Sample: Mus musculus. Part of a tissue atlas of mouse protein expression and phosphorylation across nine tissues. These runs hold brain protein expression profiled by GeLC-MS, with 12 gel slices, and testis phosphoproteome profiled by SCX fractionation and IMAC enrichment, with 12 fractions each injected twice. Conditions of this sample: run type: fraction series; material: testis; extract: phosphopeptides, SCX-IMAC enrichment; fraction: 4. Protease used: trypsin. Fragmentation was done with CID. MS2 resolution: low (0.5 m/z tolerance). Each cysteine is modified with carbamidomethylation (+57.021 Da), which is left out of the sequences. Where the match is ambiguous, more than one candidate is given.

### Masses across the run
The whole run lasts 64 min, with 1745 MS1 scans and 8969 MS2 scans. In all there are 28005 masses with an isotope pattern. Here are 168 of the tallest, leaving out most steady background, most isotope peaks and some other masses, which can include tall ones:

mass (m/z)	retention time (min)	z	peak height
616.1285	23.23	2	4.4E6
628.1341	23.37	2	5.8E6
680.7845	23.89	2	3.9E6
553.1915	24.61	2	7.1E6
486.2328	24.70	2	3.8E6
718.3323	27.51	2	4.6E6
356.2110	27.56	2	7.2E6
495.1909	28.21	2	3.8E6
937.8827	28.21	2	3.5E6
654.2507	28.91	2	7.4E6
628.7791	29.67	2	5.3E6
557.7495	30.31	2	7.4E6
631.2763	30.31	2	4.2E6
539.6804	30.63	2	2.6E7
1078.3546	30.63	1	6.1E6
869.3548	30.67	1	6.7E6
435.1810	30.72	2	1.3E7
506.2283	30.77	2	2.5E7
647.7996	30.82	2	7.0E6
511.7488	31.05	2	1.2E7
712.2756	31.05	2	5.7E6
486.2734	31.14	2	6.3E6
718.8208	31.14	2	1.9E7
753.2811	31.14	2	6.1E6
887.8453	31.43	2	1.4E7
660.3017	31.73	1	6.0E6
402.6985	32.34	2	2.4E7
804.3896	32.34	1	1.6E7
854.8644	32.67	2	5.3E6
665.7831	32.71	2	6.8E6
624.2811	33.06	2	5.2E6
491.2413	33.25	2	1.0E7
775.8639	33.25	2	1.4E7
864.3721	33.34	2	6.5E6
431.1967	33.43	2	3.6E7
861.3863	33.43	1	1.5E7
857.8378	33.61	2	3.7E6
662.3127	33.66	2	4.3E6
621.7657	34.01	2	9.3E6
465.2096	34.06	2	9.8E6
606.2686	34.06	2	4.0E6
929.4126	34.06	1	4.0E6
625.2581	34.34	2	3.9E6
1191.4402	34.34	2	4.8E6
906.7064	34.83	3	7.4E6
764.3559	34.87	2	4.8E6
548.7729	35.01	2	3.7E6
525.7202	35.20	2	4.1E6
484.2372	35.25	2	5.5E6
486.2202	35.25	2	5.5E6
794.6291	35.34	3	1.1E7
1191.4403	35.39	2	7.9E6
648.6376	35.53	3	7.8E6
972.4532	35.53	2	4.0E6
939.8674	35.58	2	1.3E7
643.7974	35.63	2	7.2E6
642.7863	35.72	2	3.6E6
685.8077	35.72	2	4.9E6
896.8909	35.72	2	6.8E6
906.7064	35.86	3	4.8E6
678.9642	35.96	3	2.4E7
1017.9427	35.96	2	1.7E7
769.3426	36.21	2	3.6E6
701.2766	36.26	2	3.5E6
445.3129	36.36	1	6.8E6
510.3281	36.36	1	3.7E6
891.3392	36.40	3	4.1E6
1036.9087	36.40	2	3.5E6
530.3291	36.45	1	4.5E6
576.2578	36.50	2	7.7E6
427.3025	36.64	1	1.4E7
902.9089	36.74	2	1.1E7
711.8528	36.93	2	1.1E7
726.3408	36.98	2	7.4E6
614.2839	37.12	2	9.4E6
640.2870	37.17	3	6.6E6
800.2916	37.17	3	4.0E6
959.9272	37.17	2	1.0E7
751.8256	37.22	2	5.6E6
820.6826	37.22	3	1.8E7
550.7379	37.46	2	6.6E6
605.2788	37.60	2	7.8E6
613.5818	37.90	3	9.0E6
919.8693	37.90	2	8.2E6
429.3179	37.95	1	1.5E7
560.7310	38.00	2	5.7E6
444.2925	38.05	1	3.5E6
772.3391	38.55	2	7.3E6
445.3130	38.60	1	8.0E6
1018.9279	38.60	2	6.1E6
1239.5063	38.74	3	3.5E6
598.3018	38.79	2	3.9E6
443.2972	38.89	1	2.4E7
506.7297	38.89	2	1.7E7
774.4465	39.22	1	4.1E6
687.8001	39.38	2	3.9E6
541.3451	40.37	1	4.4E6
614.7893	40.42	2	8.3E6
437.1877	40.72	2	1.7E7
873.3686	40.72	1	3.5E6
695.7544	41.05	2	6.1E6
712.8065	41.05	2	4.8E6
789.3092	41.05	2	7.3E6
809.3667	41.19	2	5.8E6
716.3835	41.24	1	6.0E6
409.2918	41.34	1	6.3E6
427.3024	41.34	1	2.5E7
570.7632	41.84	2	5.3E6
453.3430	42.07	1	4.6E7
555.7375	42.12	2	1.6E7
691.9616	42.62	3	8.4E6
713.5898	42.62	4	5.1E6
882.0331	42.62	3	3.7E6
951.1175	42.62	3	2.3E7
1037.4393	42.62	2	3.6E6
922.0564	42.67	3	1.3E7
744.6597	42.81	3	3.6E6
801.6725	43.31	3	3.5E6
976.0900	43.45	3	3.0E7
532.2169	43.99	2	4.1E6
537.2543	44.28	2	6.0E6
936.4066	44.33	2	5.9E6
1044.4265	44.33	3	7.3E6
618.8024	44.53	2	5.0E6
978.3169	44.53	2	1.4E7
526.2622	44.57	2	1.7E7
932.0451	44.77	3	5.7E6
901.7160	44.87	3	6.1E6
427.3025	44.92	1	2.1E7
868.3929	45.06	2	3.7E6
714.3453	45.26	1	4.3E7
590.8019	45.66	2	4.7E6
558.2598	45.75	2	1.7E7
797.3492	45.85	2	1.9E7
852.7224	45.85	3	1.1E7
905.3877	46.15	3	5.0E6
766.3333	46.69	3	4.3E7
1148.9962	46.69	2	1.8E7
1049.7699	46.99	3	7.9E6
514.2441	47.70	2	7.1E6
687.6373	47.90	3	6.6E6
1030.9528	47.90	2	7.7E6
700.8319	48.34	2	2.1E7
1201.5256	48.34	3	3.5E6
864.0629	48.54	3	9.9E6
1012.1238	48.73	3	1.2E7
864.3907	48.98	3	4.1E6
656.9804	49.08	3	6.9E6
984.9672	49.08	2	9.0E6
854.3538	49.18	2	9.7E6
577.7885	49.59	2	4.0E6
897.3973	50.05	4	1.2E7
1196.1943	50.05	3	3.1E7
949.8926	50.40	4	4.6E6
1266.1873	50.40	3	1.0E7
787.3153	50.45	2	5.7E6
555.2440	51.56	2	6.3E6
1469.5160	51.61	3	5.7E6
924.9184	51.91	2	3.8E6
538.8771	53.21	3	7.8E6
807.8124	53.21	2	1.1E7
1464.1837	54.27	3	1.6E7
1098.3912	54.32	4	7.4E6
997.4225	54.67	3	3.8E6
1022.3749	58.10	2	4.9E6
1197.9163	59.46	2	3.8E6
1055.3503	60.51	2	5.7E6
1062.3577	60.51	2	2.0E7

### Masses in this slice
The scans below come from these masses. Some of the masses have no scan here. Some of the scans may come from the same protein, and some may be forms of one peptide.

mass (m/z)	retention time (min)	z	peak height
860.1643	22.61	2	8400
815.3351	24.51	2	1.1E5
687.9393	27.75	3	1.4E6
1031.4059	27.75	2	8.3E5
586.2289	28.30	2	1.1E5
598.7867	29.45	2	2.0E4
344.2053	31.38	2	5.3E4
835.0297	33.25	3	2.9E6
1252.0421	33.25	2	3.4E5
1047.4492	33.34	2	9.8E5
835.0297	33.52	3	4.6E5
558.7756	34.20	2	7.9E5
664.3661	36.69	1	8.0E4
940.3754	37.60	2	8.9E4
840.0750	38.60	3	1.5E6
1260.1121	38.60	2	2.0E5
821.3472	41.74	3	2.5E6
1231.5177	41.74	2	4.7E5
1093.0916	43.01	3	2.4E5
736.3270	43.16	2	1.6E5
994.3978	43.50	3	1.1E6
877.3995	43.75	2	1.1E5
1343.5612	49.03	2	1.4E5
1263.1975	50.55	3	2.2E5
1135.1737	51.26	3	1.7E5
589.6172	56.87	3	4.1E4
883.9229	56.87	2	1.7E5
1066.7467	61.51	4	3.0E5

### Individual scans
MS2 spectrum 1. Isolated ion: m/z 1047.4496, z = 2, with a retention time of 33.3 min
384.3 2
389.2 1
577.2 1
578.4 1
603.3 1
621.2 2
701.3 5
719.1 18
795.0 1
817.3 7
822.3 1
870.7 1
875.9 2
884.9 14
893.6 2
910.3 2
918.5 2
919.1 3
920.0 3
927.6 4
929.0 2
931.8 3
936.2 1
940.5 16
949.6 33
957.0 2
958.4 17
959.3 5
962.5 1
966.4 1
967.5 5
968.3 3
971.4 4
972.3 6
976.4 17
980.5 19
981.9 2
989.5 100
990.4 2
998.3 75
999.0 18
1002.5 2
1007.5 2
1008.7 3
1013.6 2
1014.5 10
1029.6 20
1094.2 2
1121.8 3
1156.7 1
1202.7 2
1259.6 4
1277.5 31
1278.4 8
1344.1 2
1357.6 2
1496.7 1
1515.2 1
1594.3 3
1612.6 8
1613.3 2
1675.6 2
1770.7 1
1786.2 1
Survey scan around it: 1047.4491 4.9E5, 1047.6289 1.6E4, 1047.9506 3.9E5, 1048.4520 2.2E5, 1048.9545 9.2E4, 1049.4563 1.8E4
Interpreted peaks: {"384.3": "b4-98", "389.2": "y3", "719.1": "b7-98", "817.3": "b7", "822.3": "y8", "875.9": "y17-18^2", "884.9": "y17^2", "998.3": "prec-98^2", "1259.6": "y13-18", "1277.5": "y13", "1278.4": "y13 isotope", "1612.6": "y16"}
Proposed peptide: GTS[+79.9663]RPGT[+79.9663]PSAEAASTSSTLR
Conf.: more likely than not, 65%
Other candidates: GT[+79.9663]SRPGT[+79.9663]PSAEAASTSSTLR (less likely, 5%)

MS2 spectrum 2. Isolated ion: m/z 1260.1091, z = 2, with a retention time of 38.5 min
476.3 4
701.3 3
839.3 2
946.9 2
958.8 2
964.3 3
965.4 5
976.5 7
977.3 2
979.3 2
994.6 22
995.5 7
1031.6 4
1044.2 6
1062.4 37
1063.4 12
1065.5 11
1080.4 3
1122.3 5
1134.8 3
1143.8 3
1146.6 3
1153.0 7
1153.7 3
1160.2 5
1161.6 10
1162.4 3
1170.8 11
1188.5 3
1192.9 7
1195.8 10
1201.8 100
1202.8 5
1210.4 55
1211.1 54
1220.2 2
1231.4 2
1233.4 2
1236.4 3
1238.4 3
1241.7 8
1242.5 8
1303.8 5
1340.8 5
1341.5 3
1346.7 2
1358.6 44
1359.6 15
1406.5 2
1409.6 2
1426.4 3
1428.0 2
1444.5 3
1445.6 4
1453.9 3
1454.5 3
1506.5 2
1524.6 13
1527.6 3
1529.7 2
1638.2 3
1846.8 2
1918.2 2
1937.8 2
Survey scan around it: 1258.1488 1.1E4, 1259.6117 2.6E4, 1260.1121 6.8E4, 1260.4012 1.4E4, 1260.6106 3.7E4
Interpreted peaks: {"976.5": "y10-18", "977.3": "y10-18 isotope", "979.3": "b9", "994.6": "y10", "995.5": "y10 isotope", "1062.4": "b10-98", "1063.4": "b10-98 isotope", "1065.5": "y11", "1080.4": "b22-98^2", "1146.6": "y12-18", "1210.4": "prec-98^2", "1340.8": "y14-18", "1358.6": "y14", "1359.6": "y14 isotope", "1506.5": "b14-18", "1524.6": "b14", "1846.8": "b17"}
Proposed peptide: LS[+79.9663]AVSSRPTT[+79.9663]PPVAPPQAVSGPNK via the M+1 peak
Conf.: about even, 40%
Other candidates: LSAVSS[+79.9663]RPTT[+79.9663]PPVAPPQAVSGPNK via the M+1 peak (less likely, 20%); LSAVS[+79.9663]SRPTT[+79.9663]PPVAPPQAVSGPNK via the M+1 peak (less likely, 15%); LSAVSSRPT[+79.9663]T[+79.9663]PPVAPPQAVSGPNK via the M+1 peak (less likely, 10%)

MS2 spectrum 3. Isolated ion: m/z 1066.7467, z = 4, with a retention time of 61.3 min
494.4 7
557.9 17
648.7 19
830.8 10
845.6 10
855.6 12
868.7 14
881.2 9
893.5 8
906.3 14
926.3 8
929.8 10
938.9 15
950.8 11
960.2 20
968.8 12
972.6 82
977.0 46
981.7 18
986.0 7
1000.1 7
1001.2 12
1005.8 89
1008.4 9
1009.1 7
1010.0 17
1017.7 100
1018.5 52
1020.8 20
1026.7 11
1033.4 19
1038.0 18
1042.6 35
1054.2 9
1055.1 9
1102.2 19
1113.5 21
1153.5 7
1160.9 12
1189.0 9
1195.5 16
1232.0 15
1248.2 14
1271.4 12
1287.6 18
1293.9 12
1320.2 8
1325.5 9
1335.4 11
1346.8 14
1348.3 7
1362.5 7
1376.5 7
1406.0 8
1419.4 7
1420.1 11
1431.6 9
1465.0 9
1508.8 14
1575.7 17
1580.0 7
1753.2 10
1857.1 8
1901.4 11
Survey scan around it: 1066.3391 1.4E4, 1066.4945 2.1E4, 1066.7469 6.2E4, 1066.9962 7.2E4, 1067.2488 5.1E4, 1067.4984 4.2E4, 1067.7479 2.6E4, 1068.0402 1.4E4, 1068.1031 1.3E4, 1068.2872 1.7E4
Interpreted peaks: {"494.4": "y4", "557.9": "y10^2", "845.6": "b16^2 or b8-17", "972.6": "y18^2", "977.0": "y27^3", "1005.8": "y28^3", "1017.7": "y9", "1018.5": "y9 isotope", "1054.2": "y19-18^2", "1113.5": "y20^2", "1160.9": "b21^2", "1287.6": "y23^2", "1420.1": "b27-98^2", "1465.0": "y27^2", "1857.1": "y35-98^2 or y34^2"}
Proposed peptide: LLPEPLQASLWSPSAVCGMTT[+79.9663]PPTS[+79.9663]PGNVPADLSHPYSK via the M+1 peak
Conf.: less likely, 30%
Other candidates: LLPEPLQASLWSPSAVCGMT[+79.9663]TPPTS[+79.9663]PGNVPADLSHPYSK via the M+1 peak (less likely, 10%); LLPEPLQASLWS[+79.9663]PSAVCGMTTPPTS[+79.9663]PGNVPADLSHPYSK via the M+1 peak (less likely, 10%)

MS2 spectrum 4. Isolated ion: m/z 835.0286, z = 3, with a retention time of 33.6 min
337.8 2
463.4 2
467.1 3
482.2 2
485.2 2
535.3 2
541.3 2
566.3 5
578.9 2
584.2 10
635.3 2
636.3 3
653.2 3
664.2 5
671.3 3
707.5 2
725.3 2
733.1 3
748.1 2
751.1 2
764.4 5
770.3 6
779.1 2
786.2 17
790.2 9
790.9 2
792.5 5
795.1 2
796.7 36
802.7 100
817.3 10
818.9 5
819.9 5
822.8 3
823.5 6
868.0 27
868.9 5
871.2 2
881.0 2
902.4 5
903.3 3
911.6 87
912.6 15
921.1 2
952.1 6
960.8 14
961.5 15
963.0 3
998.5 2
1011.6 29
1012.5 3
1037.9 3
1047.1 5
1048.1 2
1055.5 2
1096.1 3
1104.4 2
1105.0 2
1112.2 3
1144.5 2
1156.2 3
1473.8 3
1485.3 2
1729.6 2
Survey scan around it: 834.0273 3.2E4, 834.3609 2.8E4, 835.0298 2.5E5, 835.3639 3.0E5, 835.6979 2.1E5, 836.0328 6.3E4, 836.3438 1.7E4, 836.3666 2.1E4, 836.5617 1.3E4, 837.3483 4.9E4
Interpreted peaks: {"482.2": "b4", "485.2": "b5-98", "535.3": "y10^2", "566.3": "b5-17", "584.2": "b6-98", "664.2": "b6-18", "671.3": "b7-98", "725.3": "y7", "770.3": "y15-98^2", "802.7": "prec-98^3", "818.9": "y16-98^2", "868.0": "y16^2", "881.0": "b16-18^2", "911.6": "y17^2", "952.1": "y18-18^2", "960.8": "y18^2", "1011.6": "y19^2", "1047.1": "y20^2"}
Proposed peptide: S[+79.9663]QDATVSPGS[+79.9663]EQSEKSPGPIVSR
Conf.: more likely than not, 75%
Other candidates: S[+79.9663]QDATVSPGSEQSEKS[+79.9663]PGPIVSR (less likely, 10%); S[+79.9663]QDATVSPGSEQS[+79.9663]EKSPGPIVSR (less likely, 5%)

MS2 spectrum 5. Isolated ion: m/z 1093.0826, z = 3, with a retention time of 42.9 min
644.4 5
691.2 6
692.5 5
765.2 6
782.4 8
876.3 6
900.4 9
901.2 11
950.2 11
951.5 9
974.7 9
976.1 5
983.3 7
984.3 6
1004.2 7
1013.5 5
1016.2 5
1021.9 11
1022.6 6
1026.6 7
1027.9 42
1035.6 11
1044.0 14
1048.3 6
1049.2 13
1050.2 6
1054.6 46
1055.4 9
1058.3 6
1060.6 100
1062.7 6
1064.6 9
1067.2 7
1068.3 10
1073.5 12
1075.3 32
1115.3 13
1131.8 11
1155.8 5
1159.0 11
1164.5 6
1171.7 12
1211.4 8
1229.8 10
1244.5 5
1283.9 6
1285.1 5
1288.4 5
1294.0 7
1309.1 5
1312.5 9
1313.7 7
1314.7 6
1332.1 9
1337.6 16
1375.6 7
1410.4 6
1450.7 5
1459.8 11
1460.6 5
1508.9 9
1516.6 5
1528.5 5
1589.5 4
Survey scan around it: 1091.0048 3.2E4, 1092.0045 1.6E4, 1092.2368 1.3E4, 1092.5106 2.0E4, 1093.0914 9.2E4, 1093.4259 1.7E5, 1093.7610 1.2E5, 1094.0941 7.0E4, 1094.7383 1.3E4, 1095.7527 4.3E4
Interpreted peaks: {"900.4": "y17^2 or b9-18", "901.2": "b9-17", "950.2": "y10", "974.7": "b17-17^2 or b17-18^2", "983.3": "b17^2", "1013.5": "y19^2", "1058.3": "b19-98^2", "1060.6": "prec-98^3", "1067.2": "b10-18", "1068.3": "b10-17", "1115.3": "b20-98^2", "1159.0": "b21-98^2", "1164.5": "b20^2", "1211.4": "y12", "1229.8": "y22^2", "1312.5": "y13", "1332.1": "y25-98^2", "1337.6": "y24^2 or b24^2", "1459.8": "b28-98^2", "1508.9": "b28^2", "1528.5": "y15"}
Proposed peptide: AGWSDSSQVS[+79.9663]S[+79.9663]PERDSETFNSGDSGLGDSR
Conf.: about even, 60%
Other candidates: AGWSDSS[+79.9663]QVSS[+79.9663]PERDSETFNSGDSGLGDSR (less likely, 10%)

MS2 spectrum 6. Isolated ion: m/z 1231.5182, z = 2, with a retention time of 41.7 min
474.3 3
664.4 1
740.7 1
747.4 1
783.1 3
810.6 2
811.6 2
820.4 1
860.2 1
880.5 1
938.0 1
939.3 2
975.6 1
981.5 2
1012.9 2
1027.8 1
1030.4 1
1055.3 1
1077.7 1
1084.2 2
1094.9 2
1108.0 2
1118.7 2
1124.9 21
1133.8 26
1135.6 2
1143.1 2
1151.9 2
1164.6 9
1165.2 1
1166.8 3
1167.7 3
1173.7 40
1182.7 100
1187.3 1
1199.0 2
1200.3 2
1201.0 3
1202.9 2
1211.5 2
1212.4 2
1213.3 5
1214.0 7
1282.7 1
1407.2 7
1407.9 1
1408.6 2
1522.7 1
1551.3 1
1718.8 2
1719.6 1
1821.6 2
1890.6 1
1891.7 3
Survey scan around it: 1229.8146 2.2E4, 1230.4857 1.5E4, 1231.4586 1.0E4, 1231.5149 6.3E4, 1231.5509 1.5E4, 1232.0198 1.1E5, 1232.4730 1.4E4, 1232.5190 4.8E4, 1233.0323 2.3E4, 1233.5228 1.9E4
Interpreted peaks: {"474.3": "y4", "783.1": "y7", "1182.7": "prec-98^2", "1718.8": "y15", "1719.6": "y15 isotope", "1821.6": "b16"}
Proposed peptide: SWESSS[+79.9663]PVDRPELEAAS[+79.9663]PTTR
Conf.: more likely than not, 70%
Other candidates: SWESS[+79.9663]SPVDRPELEAAS[+79.9663]PTTR (less likely, 20%); SWES[+79.9663]SSPVDRPELEAAS[+79.9663]PTTR (less likely, 5%)

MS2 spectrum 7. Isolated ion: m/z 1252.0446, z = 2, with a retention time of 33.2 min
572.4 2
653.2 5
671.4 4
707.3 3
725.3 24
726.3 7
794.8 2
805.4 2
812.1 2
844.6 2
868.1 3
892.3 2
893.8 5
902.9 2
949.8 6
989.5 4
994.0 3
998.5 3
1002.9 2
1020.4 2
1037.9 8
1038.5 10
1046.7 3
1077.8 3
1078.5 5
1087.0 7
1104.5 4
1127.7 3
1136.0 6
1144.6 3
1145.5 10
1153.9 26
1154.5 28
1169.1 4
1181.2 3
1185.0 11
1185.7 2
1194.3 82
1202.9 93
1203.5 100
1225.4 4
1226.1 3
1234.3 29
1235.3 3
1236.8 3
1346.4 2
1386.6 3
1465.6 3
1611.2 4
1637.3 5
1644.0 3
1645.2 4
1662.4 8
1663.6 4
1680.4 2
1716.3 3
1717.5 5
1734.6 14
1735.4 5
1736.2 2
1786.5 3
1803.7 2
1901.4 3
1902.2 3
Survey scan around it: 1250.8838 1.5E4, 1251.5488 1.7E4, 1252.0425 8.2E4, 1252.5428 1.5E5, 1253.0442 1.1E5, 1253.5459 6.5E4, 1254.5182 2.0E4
Interpreted peaks: {"707.3": "y7-18", "725.3": "y7", "726.3": "y7 isotope", "892.3": "y8", "1020.4": "y9", "1037.9": "y20-98^2", "1169.1": "b12-98", "1203.5": "prec-98^2", "1346.4": "y12-18", "1611.2": "b15", "1680.4": "b16-98", "1717.5": "y16-17", "1734.6": "y16", "1735.4": "y16 isotope", "1803.7": "y17-98", "1901.4": "y17"}
Proposed peptide: SQDATVS[+79.9663]PGSEQSEKS[+79.9663]PGPIVSR
Conf.: about even, 60%
Other candidates: SQDATVS[+79.9663]PGSEQSEKSPGPIVS[+79.9663]R (less likely, 15%); SQDAT[+79.9663]VSPGSEQSEKS[+79.9663]PGPIVSR (less likely, 5%)

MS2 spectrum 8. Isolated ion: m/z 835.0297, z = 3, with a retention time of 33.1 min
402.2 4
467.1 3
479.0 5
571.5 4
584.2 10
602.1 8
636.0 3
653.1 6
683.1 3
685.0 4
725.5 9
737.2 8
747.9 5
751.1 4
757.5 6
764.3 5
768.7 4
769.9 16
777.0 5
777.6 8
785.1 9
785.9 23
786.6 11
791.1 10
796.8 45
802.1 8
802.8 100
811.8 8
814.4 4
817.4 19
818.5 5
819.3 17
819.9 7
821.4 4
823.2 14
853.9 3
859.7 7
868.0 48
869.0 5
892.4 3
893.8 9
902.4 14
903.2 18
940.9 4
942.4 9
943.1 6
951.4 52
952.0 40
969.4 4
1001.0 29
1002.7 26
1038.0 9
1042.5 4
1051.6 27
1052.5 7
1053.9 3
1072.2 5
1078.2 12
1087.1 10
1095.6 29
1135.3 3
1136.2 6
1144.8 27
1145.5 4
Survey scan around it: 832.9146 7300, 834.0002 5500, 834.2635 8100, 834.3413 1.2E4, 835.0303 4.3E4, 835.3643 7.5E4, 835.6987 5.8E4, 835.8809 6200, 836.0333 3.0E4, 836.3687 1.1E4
Interpreted peaks: {"402.2": "b4", "571.5": "y5", "584.2": "b6-18", "602.1": "b6 or y17-98^3", "683.1": "y12^2", "725.5": "y7", "757.5": "b15-98^2", "791.1": "y14^2", "802.8": "prec-98^3", "819.3": "y15^2 or y16-98^2", "868.0": "y16^2", "892.4": "y8", "902.4": "y17-98^2", "942.4": "y17-18^2", "951.4": "y17^2", "1001.0": "y18^2", "1002.7": "y19-98^2 or y9-18", "1038.0": "y20-98^2", "1051.6": "y19^2 or y10-98", "1087.1": "y20^2", "1095.6": "y21-98^2", "1144.8": "y21^2"}
Proposed peptide: SQDATVS[+79.9663]PGSEQSEKS[+79.9663]PGPIVSR
Conf.: highly likely, 90%

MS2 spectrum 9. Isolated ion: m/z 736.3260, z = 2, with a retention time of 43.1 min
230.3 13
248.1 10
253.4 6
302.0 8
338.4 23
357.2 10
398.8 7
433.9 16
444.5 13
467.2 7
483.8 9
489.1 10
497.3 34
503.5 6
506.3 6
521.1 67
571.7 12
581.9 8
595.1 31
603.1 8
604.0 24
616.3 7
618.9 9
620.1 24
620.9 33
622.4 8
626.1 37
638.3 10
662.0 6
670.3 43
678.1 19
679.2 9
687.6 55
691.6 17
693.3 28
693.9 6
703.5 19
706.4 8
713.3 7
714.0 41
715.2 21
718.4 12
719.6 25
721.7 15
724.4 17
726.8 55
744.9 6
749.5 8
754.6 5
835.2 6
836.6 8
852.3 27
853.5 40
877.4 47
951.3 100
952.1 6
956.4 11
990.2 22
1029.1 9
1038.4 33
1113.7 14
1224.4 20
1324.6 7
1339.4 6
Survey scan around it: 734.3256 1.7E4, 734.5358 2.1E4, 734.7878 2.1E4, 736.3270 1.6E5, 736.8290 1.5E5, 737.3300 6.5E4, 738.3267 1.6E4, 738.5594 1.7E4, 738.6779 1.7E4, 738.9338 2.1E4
Interpreted peaks: {"248.1": "y2", "433.9": "y3", "497.3": "b5-98", "521.1": "y4", "595.1": "b5", "603.1": "y5-17", "620.1": "y5", "626.1": "b6-98", "670.3": "b11^2", "687.6": "prec-98^2", "706.4": "b6-18", "724.4": "b6", "835.2": "b7-17", "852.3": "b7", "853.5": "b8-98", "877.4": "y7", "951.3": "b8", "952.1": "b8 isotope", "990.2": "y8", "1038.4": "b9", "1224.4": "b10", "1339.4": "b11"}
Proposed peptide: SKS[+79.9663]VIEQVSWDN
Conf.: about even, 60%
Other candidates: S[+79.9663]KSVIEQVSWDN (less likely, 35%)

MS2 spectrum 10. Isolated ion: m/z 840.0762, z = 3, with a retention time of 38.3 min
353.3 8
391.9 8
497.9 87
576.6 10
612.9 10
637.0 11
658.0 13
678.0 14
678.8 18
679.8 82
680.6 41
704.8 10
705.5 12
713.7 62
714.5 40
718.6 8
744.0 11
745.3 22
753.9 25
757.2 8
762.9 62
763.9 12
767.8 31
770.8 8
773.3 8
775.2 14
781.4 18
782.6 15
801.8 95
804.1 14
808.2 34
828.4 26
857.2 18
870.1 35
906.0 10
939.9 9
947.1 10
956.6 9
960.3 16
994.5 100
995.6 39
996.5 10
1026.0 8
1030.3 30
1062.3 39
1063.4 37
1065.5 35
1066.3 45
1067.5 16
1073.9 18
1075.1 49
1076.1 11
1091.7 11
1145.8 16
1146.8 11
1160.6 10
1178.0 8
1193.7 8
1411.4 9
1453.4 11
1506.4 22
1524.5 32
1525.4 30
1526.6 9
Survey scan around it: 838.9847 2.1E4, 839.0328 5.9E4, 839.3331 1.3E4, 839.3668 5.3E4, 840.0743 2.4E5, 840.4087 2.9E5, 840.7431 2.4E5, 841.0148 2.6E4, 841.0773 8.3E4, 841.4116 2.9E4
Interpreted peaks: {"353.3": "b4-18", "497.9": "y10^2", "678.0": "b12^2", "679.8": "y14^2", "713.7": "b14-98^2", "753.9": "b14-18^2", "762.9": "b14^2", "770.8": "y15^2", "781.4": "b7", "960.3": "b19-98^2", "994.5": "y10", "995.6": "y10 isotope", "1062.3": "b10-98", "1065.5": "y11", "1453.4": "b13", "1524.5": "b14", "1525.4": "b14 isotope"}
Proposed peptide: LSAVS[+79.9663]SRPTT[+79.9663]PPVAPPQAVSGPNK
Conf.: less likely, 30%
Other candidates: LSAVSS[+79.9663]RPTT[+79.9663]PPVAPPQAVSGPNK (less likely, 20%); LS[+79.9663]AVSSRPTT[+79.9663]PPVAPPQAVSGPNK (less likely, 10%); LSAVS[+79.9663]SRPT[+79.9663]TPPVAPPQAVSGPNK (less likely, 10%)

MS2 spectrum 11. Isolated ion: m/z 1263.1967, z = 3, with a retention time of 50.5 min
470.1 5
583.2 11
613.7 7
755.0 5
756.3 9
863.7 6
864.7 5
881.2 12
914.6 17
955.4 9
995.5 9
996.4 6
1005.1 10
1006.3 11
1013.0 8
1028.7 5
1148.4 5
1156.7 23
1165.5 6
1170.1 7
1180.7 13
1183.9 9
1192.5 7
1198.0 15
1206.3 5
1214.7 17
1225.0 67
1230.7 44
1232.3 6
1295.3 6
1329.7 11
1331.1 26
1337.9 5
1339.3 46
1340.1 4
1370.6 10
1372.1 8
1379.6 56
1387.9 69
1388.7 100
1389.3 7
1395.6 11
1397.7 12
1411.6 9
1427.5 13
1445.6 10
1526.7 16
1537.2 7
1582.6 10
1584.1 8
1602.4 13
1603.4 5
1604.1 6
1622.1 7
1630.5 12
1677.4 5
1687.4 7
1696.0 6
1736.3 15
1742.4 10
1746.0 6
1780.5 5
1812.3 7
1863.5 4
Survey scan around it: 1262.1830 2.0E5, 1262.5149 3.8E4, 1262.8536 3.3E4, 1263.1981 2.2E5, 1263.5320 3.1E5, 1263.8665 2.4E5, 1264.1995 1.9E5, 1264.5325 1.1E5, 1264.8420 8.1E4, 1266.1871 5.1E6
Interpreted peaks: {"583.2": "y5", "613.7": "y12-98^2", "955.4": "y17^2", "995.5": "b10-18 or b19-18^2", "1156.7": "y21^2", "1183.9": "b23-98^2", "1192.5": "y11-17", "1230.7": "prec-98^3", "1339.3": "y25-98^2 or y24^2", "1387.9": "y25^2", "1395.6": "y26-98^2", "1411.6": "y13", "1526.7": "y14", "1602.4": "y29^2", "1630.5": "y30^2", "1696.0": "y32-98^2", "1780.5": "y16"}
Proposed peptide: EAVVEGDSILPPLRTEATES[+79.9663]SDSDTGDAS[+79.9663]DSSYAR
Conf.: less likely, 15%
Other candidates: EAVVEGDSILPPLRTEATESS[+79.9663]DSDTGDAS[+79.9663]DSSYAR (less likely, 10%); EAVVEGDSILPPLRTEATESSDS[+79.9663]DTGDAS[+79.9663]DSSYAR (less likely, 5%)

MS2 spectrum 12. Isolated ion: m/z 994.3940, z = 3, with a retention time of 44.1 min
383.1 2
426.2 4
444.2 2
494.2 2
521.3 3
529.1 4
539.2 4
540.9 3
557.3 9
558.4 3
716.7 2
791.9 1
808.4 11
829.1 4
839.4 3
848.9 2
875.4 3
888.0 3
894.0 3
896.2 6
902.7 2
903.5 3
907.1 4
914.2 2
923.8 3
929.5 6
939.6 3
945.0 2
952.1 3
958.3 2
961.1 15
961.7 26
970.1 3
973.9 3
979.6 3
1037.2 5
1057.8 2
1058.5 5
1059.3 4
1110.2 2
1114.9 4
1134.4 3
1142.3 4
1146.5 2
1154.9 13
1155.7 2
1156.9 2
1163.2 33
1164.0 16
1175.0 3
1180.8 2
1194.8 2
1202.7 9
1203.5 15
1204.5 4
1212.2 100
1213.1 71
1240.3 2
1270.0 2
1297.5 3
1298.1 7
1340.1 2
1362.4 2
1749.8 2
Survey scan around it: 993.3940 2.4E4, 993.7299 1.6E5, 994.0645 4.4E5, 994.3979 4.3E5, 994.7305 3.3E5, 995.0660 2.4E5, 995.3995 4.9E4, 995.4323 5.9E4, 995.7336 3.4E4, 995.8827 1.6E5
Interpreted peaks: none made
Proposed peptide: unknown

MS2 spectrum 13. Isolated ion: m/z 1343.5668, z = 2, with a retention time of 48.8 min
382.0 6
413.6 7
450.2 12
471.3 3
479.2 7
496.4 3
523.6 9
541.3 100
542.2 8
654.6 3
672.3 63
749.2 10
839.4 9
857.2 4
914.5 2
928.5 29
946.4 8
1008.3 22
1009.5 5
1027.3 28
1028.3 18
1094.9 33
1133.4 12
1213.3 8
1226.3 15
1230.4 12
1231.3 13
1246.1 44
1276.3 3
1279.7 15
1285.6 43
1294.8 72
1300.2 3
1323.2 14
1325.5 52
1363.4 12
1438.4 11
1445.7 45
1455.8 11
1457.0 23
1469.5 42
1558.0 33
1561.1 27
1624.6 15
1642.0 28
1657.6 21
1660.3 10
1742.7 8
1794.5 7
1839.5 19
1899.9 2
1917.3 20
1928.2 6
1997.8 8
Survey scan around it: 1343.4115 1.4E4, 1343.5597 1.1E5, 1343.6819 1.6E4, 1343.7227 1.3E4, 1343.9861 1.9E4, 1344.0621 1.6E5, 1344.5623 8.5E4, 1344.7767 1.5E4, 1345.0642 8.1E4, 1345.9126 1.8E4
Interpreted peaks: none made
Proposed peptide: not identified

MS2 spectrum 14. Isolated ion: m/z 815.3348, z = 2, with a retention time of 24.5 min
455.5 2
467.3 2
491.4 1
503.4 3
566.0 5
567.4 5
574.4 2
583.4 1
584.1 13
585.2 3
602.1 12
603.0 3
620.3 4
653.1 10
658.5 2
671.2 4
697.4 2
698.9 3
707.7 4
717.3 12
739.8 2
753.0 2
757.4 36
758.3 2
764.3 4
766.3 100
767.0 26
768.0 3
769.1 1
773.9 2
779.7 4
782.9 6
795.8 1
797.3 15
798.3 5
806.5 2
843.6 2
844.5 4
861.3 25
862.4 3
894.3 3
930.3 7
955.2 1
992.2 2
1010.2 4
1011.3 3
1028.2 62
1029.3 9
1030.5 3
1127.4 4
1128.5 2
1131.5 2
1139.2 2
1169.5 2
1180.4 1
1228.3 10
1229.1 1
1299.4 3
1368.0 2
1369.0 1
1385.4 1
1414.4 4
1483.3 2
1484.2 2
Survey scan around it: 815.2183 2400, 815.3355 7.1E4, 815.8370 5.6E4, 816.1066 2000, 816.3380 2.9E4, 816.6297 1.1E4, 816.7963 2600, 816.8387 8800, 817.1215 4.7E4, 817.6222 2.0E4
Interpreted peaks: {"584.1": "b6-18", "602.1": "b6", "603.0": "b6 isotope", "620.3": "y5", "671.2": "b7-98", "707.7": "y13^2", "764.3": "y7", "766.3": "prec-98^2", "861.3": "y8", "862.4": "y8 isotope", "930.3": "y9-98", "992.2": "b10-18", "1028.2": "y9", "1127.4": "y10", "1128.5": "y10 isotope", "1169.5": "b12-98", "1228.3": "y11", "1229.1": "y11 isotope", "1299.4": "y12", "1385.4": "b14-98", "1414.4": "y13"}
Proposed peptide: SQDATVS[+79.9663]PGSEQSEK
Conf.: almost certain, 99%

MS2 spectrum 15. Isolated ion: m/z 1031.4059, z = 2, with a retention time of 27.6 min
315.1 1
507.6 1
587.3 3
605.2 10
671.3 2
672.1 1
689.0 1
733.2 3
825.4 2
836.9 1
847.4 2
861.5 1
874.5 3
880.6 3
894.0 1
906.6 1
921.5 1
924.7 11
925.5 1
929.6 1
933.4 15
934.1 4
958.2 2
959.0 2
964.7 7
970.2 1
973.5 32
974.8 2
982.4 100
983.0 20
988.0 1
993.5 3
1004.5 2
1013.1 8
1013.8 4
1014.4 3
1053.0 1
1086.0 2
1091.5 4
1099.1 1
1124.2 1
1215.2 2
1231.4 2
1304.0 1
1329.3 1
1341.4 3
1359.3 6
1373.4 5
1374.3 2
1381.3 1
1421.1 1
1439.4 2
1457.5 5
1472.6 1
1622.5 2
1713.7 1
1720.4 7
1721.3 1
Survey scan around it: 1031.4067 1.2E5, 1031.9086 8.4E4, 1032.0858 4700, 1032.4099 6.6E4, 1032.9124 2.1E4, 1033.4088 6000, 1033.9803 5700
Interpreted peaks: {"587.3": "y5-18", "605.2": "y5", "733.2": "y6", "847.4": "y7", "874.5": "y15^2", "924.7": "y17-98^2", "964.7": "y17-18^2", "973.5": "y17^2", "982.4": "prec-98^2", "993.5": "y9-98", "1091.5": "y9", "1231.4": "b12-98", "1359.3": "b13-98", "1373.4": "y11", "1439.4": "b13-18", "1457.5": "b13", "1720.4": "b16-98", "1721.3": "b16-98 isotope"}
Proposed peptide: DAQTSSVS[+79.9663]DDENKPPS[+79.9663]PK
Conf.: highly likely, 90%

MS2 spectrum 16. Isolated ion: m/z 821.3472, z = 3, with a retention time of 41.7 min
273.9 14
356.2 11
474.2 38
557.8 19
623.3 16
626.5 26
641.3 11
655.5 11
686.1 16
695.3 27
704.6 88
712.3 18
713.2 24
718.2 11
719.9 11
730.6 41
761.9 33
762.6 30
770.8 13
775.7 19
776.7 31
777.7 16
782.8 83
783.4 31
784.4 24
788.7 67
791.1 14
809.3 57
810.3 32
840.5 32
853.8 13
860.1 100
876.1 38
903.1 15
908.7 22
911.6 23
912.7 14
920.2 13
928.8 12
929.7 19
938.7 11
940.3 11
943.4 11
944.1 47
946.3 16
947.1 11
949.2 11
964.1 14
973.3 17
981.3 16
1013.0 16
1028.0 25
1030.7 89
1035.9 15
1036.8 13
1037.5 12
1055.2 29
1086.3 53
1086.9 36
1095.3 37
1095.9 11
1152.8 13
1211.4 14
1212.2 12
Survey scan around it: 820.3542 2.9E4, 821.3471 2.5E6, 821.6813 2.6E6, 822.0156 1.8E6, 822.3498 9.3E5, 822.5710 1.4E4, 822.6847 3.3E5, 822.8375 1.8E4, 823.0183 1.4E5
Interpreted peaks: {"474.2": "y4", "623.3": "y5-18 or y16-18^3", "626.5": "y11^2", "641.3": "y5", "695.3": "y6-17 or y12-18^2", "704.6": "y12^2", "712.3": "y6", "730.6": "y19^3", "761.9": "y13^2", "775.7": "b13^2", "783.4": "y7", "788.7": "prec-98^3", "840.5": "b14^2", "860.1": "y15^2", "876.1": "b15^2", "911.6": "b16^2", "940.3": "b8", "943.4": "y16^2", "1030.7": "y18^2", "1055.2": "b9", "1095.3": "y19^2", "1211.4": "b10"}
Proposed peptide: SWESSS[+79.9663]PVDRPELEAAS[+79.9663]PTTR
Conf.: more likely than not, 70%
Other candidates: SWES[+79.9663]SSPVDRPELEAAS[+79.9663]PTTR (less likely, 20%); SWESS[+79.9663]SPVDRPELEAAS[+79.9663]PTTR (less likely, 5%)

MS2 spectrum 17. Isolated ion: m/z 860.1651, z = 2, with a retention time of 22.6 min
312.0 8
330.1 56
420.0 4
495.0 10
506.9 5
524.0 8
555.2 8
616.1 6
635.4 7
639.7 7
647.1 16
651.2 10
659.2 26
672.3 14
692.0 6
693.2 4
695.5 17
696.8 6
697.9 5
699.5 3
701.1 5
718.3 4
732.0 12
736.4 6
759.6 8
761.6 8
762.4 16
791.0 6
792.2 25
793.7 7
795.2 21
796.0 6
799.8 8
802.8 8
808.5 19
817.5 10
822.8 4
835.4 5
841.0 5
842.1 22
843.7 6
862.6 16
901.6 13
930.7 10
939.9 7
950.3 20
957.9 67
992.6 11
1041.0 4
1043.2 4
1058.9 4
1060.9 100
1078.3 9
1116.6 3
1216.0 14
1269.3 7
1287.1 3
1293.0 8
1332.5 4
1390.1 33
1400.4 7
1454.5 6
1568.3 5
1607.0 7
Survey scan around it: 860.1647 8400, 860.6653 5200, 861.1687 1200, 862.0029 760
Interpreted peaks: none made
Proposed peptide: unassigned

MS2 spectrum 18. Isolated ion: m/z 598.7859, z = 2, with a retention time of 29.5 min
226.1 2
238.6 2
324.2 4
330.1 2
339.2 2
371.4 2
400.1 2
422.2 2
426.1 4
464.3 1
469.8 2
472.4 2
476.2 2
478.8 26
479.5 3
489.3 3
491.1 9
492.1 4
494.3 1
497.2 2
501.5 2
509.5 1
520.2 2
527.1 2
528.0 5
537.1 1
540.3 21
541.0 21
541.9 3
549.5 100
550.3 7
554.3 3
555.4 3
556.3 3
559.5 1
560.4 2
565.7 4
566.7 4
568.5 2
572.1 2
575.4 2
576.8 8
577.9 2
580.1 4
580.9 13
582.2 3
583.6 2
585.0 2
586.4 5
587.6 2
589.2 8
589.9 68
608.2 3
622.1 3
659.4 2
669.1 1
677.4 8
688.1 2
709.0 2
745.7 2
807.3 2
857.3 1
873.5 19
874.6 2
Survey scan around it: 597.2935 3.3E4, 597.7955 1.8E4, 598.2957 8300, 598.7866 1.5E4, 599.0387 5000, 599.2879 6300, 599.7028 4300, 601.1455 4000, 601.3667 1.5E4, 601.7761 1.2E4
Interpreted peaks: {"226.1": "b3-98", "324.2": "b3", "339.2": "y6^2", "422.2": "b5-98", "478.8": "y9-98^2", "491.1": "y4", "492.1": "y4 isotope", "549.5": "prec-98^2", "589.2": "b6-18", "589.9": "prec-18^2", "608.2": "b7-98", "677.4": "y6", "873.5": "y8", "874.6": "y8 isotope"}
Proposed peptide: AAT[+79.9663]PVSVTSQR
Conf.: more likely than not, 80%

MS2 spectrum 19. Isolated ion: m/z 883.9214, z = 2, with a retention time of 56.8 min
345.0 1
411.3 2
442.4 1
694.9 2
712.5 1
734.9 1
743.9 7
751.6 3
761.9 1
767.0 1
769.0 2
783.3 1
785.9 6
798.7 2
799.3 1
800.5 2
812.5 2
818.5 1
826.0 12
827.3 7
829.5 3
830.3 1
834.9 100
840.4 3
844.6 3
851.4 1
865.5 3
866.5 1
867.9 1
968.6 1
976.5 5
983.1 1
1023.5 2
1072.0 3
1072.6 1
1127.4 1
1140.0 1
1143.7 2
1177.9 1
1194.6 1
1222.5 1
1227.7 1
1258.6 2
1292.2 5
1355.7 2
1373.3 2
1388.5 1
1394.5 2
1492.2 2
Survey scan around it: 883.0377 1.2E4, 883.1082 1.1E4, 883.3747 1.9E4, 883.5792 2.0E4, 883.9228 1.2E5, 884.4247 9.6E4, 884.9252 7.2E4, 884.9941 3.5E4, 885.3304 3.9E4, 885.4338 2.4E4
Interpreted peaks: {"411.3": "b4-98", "743.9": "y12^2", "751.6": "y13-98^2", "800.5": "y13^2", "829.5": "y7", "834.9": "prec-98^2", "840.4": "b7-98", "976.5": "y8", "1194.6": "b10-98", "1258.6": "y10"}
Proposed peptide: S[+79.9663]ILDDS[+79.9663]FKLLSLKQ
Conf.: almost certain, 99%

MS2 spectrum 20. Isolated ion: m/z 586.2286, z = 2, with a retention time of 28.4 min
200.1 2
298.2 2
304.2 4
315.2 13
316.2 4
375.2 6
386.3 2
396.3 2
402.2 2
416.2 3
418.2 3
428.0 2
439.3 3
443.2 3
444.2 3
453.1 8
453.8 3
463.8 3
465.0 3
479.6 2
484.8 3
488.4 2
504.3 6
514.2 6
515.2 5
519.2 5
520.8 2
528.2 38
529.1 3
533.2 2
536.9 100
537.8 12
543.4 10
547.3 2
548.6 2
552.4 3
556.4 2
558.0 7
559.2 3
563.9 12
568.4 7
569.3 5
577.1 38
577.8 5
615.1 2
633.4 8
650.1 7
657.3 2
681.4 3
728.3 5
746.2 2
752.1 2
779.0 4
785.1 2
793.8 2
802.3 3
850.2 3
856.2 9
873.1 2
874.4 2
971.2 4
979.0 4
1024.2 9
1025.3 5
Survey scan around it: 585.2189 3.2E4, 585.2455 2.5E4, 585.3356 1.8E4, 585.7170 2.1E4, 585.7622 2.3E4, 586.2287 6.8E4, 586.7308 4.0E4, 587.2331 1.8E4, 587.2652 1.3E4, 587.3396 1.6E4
Interpreted peaks: {"304.2": "y2", "375.2": "y3", "504.3": "y4", "536.9": "prec-98^2", "577.1": "prec-18^2", "633.4": "y5", "850.2": "b7-18"}
Proposed peptide: ELT[+79.9663]DEEAER
Conf.: about even, 60%
Other candidates: EVT[+79.9663]EEEAER (less likely, 10%)

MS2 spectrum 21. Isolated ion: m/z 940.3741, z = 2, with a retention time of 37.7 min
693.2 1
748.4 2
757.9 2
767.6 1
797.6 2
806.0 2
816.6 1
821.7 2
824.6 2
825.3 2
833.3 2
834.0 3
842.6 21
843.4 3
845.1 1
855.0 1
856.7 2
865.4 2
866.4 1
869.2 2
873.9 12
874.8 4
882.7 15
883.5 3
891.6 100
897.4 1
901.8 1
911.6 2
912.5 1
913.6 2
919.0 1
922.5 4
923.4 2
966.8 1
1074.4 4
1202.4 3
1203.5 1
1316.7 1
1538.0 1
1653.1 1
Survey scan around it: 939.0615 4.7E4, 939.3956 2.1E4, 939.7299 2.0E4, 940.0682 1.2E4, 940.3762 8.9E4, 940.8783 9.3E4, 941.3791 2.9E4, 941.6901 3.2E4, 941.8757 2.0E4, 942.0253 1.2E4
Interpreted peaks: {"856.7": "y15^2", "891.6": "prec-98^2", "1074.4": "y10", "1202.4": "y11", "1203.5": "y11 isotope"}
Proposed peptide: S[+79.9663]TES[+79.9663]IKSAASETYMSK
Conf.: about even, 60%
Other candidates: S[+79.9663]T[+79.9663]ESIKSAASETYMSK (less likely, 15%); ST[+79.9663]ES[+79.9663]IKSAASETYMSK (less likely, 5%)

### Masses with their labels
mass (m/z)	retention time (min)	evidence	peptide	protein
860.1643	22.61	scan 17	unknown	-
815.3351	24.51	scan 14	SQDATVS[+79.9663]PGSEQSEK	Zc3hc1
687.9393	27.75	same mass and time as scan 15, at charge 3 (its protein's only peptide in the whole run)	DAQTSSVS[+79.9663]DDENKPPS[+79.9663]PK	Sfmbt1 (rests on one peptide)
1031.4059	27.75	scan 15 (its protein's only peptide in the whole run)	DAQTSSVS[+79.9663]DDENKPPS[+79.9663]PK	Sfmbt1 (rests on one peptide)
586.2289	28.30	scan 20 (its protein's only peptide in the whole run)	ELT[+79.9663]DEEAER (uncertain)	Nudc, if the peptide is right (rests on one peptide)
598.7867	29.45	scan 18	AAT[+79.9663]PVSVTSQR (uncertain)	Taf9b, if the peptide is right
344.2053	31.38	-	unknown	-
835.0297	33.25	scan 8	SQDATVS[+79.9663]PGSEQSEKS[+79.9663]PGPIVSR	Zc3hc1
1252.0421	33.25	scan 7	SQDATVS[+79.9663]PGSEQSEKS[+79.9663]PGPIVSR (uncertain)	Zc3hc1, if the peptide is right
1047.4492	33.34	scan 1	GTS[+79.9663]RPGT[+79.9663]PSAEAASTSSTLR (uncertain)	Gtf2f1, if the peptide is right
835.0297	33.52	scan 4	S[+79.9663]QDATVSPGS[+79.9663]EQSEKSPGPIVSR (site uncertain)	Zc3hc1
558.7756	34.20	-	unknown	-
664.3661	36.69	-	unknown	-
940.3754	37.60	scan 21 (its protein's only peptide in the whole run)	S[+79.9663]TES[+79.9663]IKSAASETYMSK (site uncertain)	Srgap3 (rests on one peptide)
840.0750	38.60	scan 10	LSAVS[+79.9663]SRPTT[+79.9663]PPVAPPQAVSGPNK (only a guess)	Taf9b, if the peptide is right
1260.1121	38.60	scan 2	LS[+79.9663]AVSSRPTT[+79.9663]PPVAPPQAVSGPNK via the M+1 peak (site uncertain)	Taf9b
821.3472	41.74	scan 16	SWESSS[+79.9663]PVDRPELEAAS[+79.9663]PTTR (site uncertain)	Zc3hc1
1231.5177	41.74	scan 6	SWESSS[+79.9663]PVDRPELEAAS[+79.9663]PTTR (site uncertain)	Zc3hc1
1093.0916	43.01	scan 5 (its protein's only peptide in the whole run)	AGWSDSSQVS[+79.9663]S[+79.9663]PERDSETFNSGDSGLGDSR (uncertain)	Caprin2, if the peptide is right (rests on one peptide)
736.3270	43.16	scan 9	SKS[+79.9663]VIEQVSWDN (site uncertain)	Mprip
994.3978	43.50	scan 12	unknown	-
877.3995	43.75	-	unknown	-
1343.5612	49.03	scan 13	unknown	-
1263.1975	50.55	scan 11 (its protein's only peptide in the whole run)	EAVVEGDSILPPLRTEATES[+79.9663]SDSDTGDAS[+79.9663]DSSYAR (only a guess)	Zgpat, if the peptide is right (rests on one peptide)
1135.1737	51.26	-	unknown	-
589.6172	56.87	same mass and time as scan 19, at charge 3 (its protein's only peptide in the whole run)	S[+79.9663]ILDDS[+79.9663]FKLLSLKQ	Heph (rests on one peptide)
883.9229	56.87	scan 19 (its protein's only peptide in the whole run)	S[+79.9663]ILDDS[+79.9663]FKLLSLKQ	Heph (rests on one peptide)
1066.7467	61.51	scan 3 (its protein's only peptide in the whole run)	LLPEPLQASLWSPSAVCGMTT[+79.9663]PPTS[+79.9663]PGNVPADLSHPYSK via the M+1 peak (only a guess)	Tsc1, if the peptide is right (rests on one peptide)

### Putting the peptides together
- Scans 4, 6, 8, 14 and 16: 3 peptides of Zinc finger C3HC-type protein 1 (Zc3hc1, Q80YV2). These scans cover residues 328-350 and 353-373 of its 501 residues. Scan 7 may belong here too.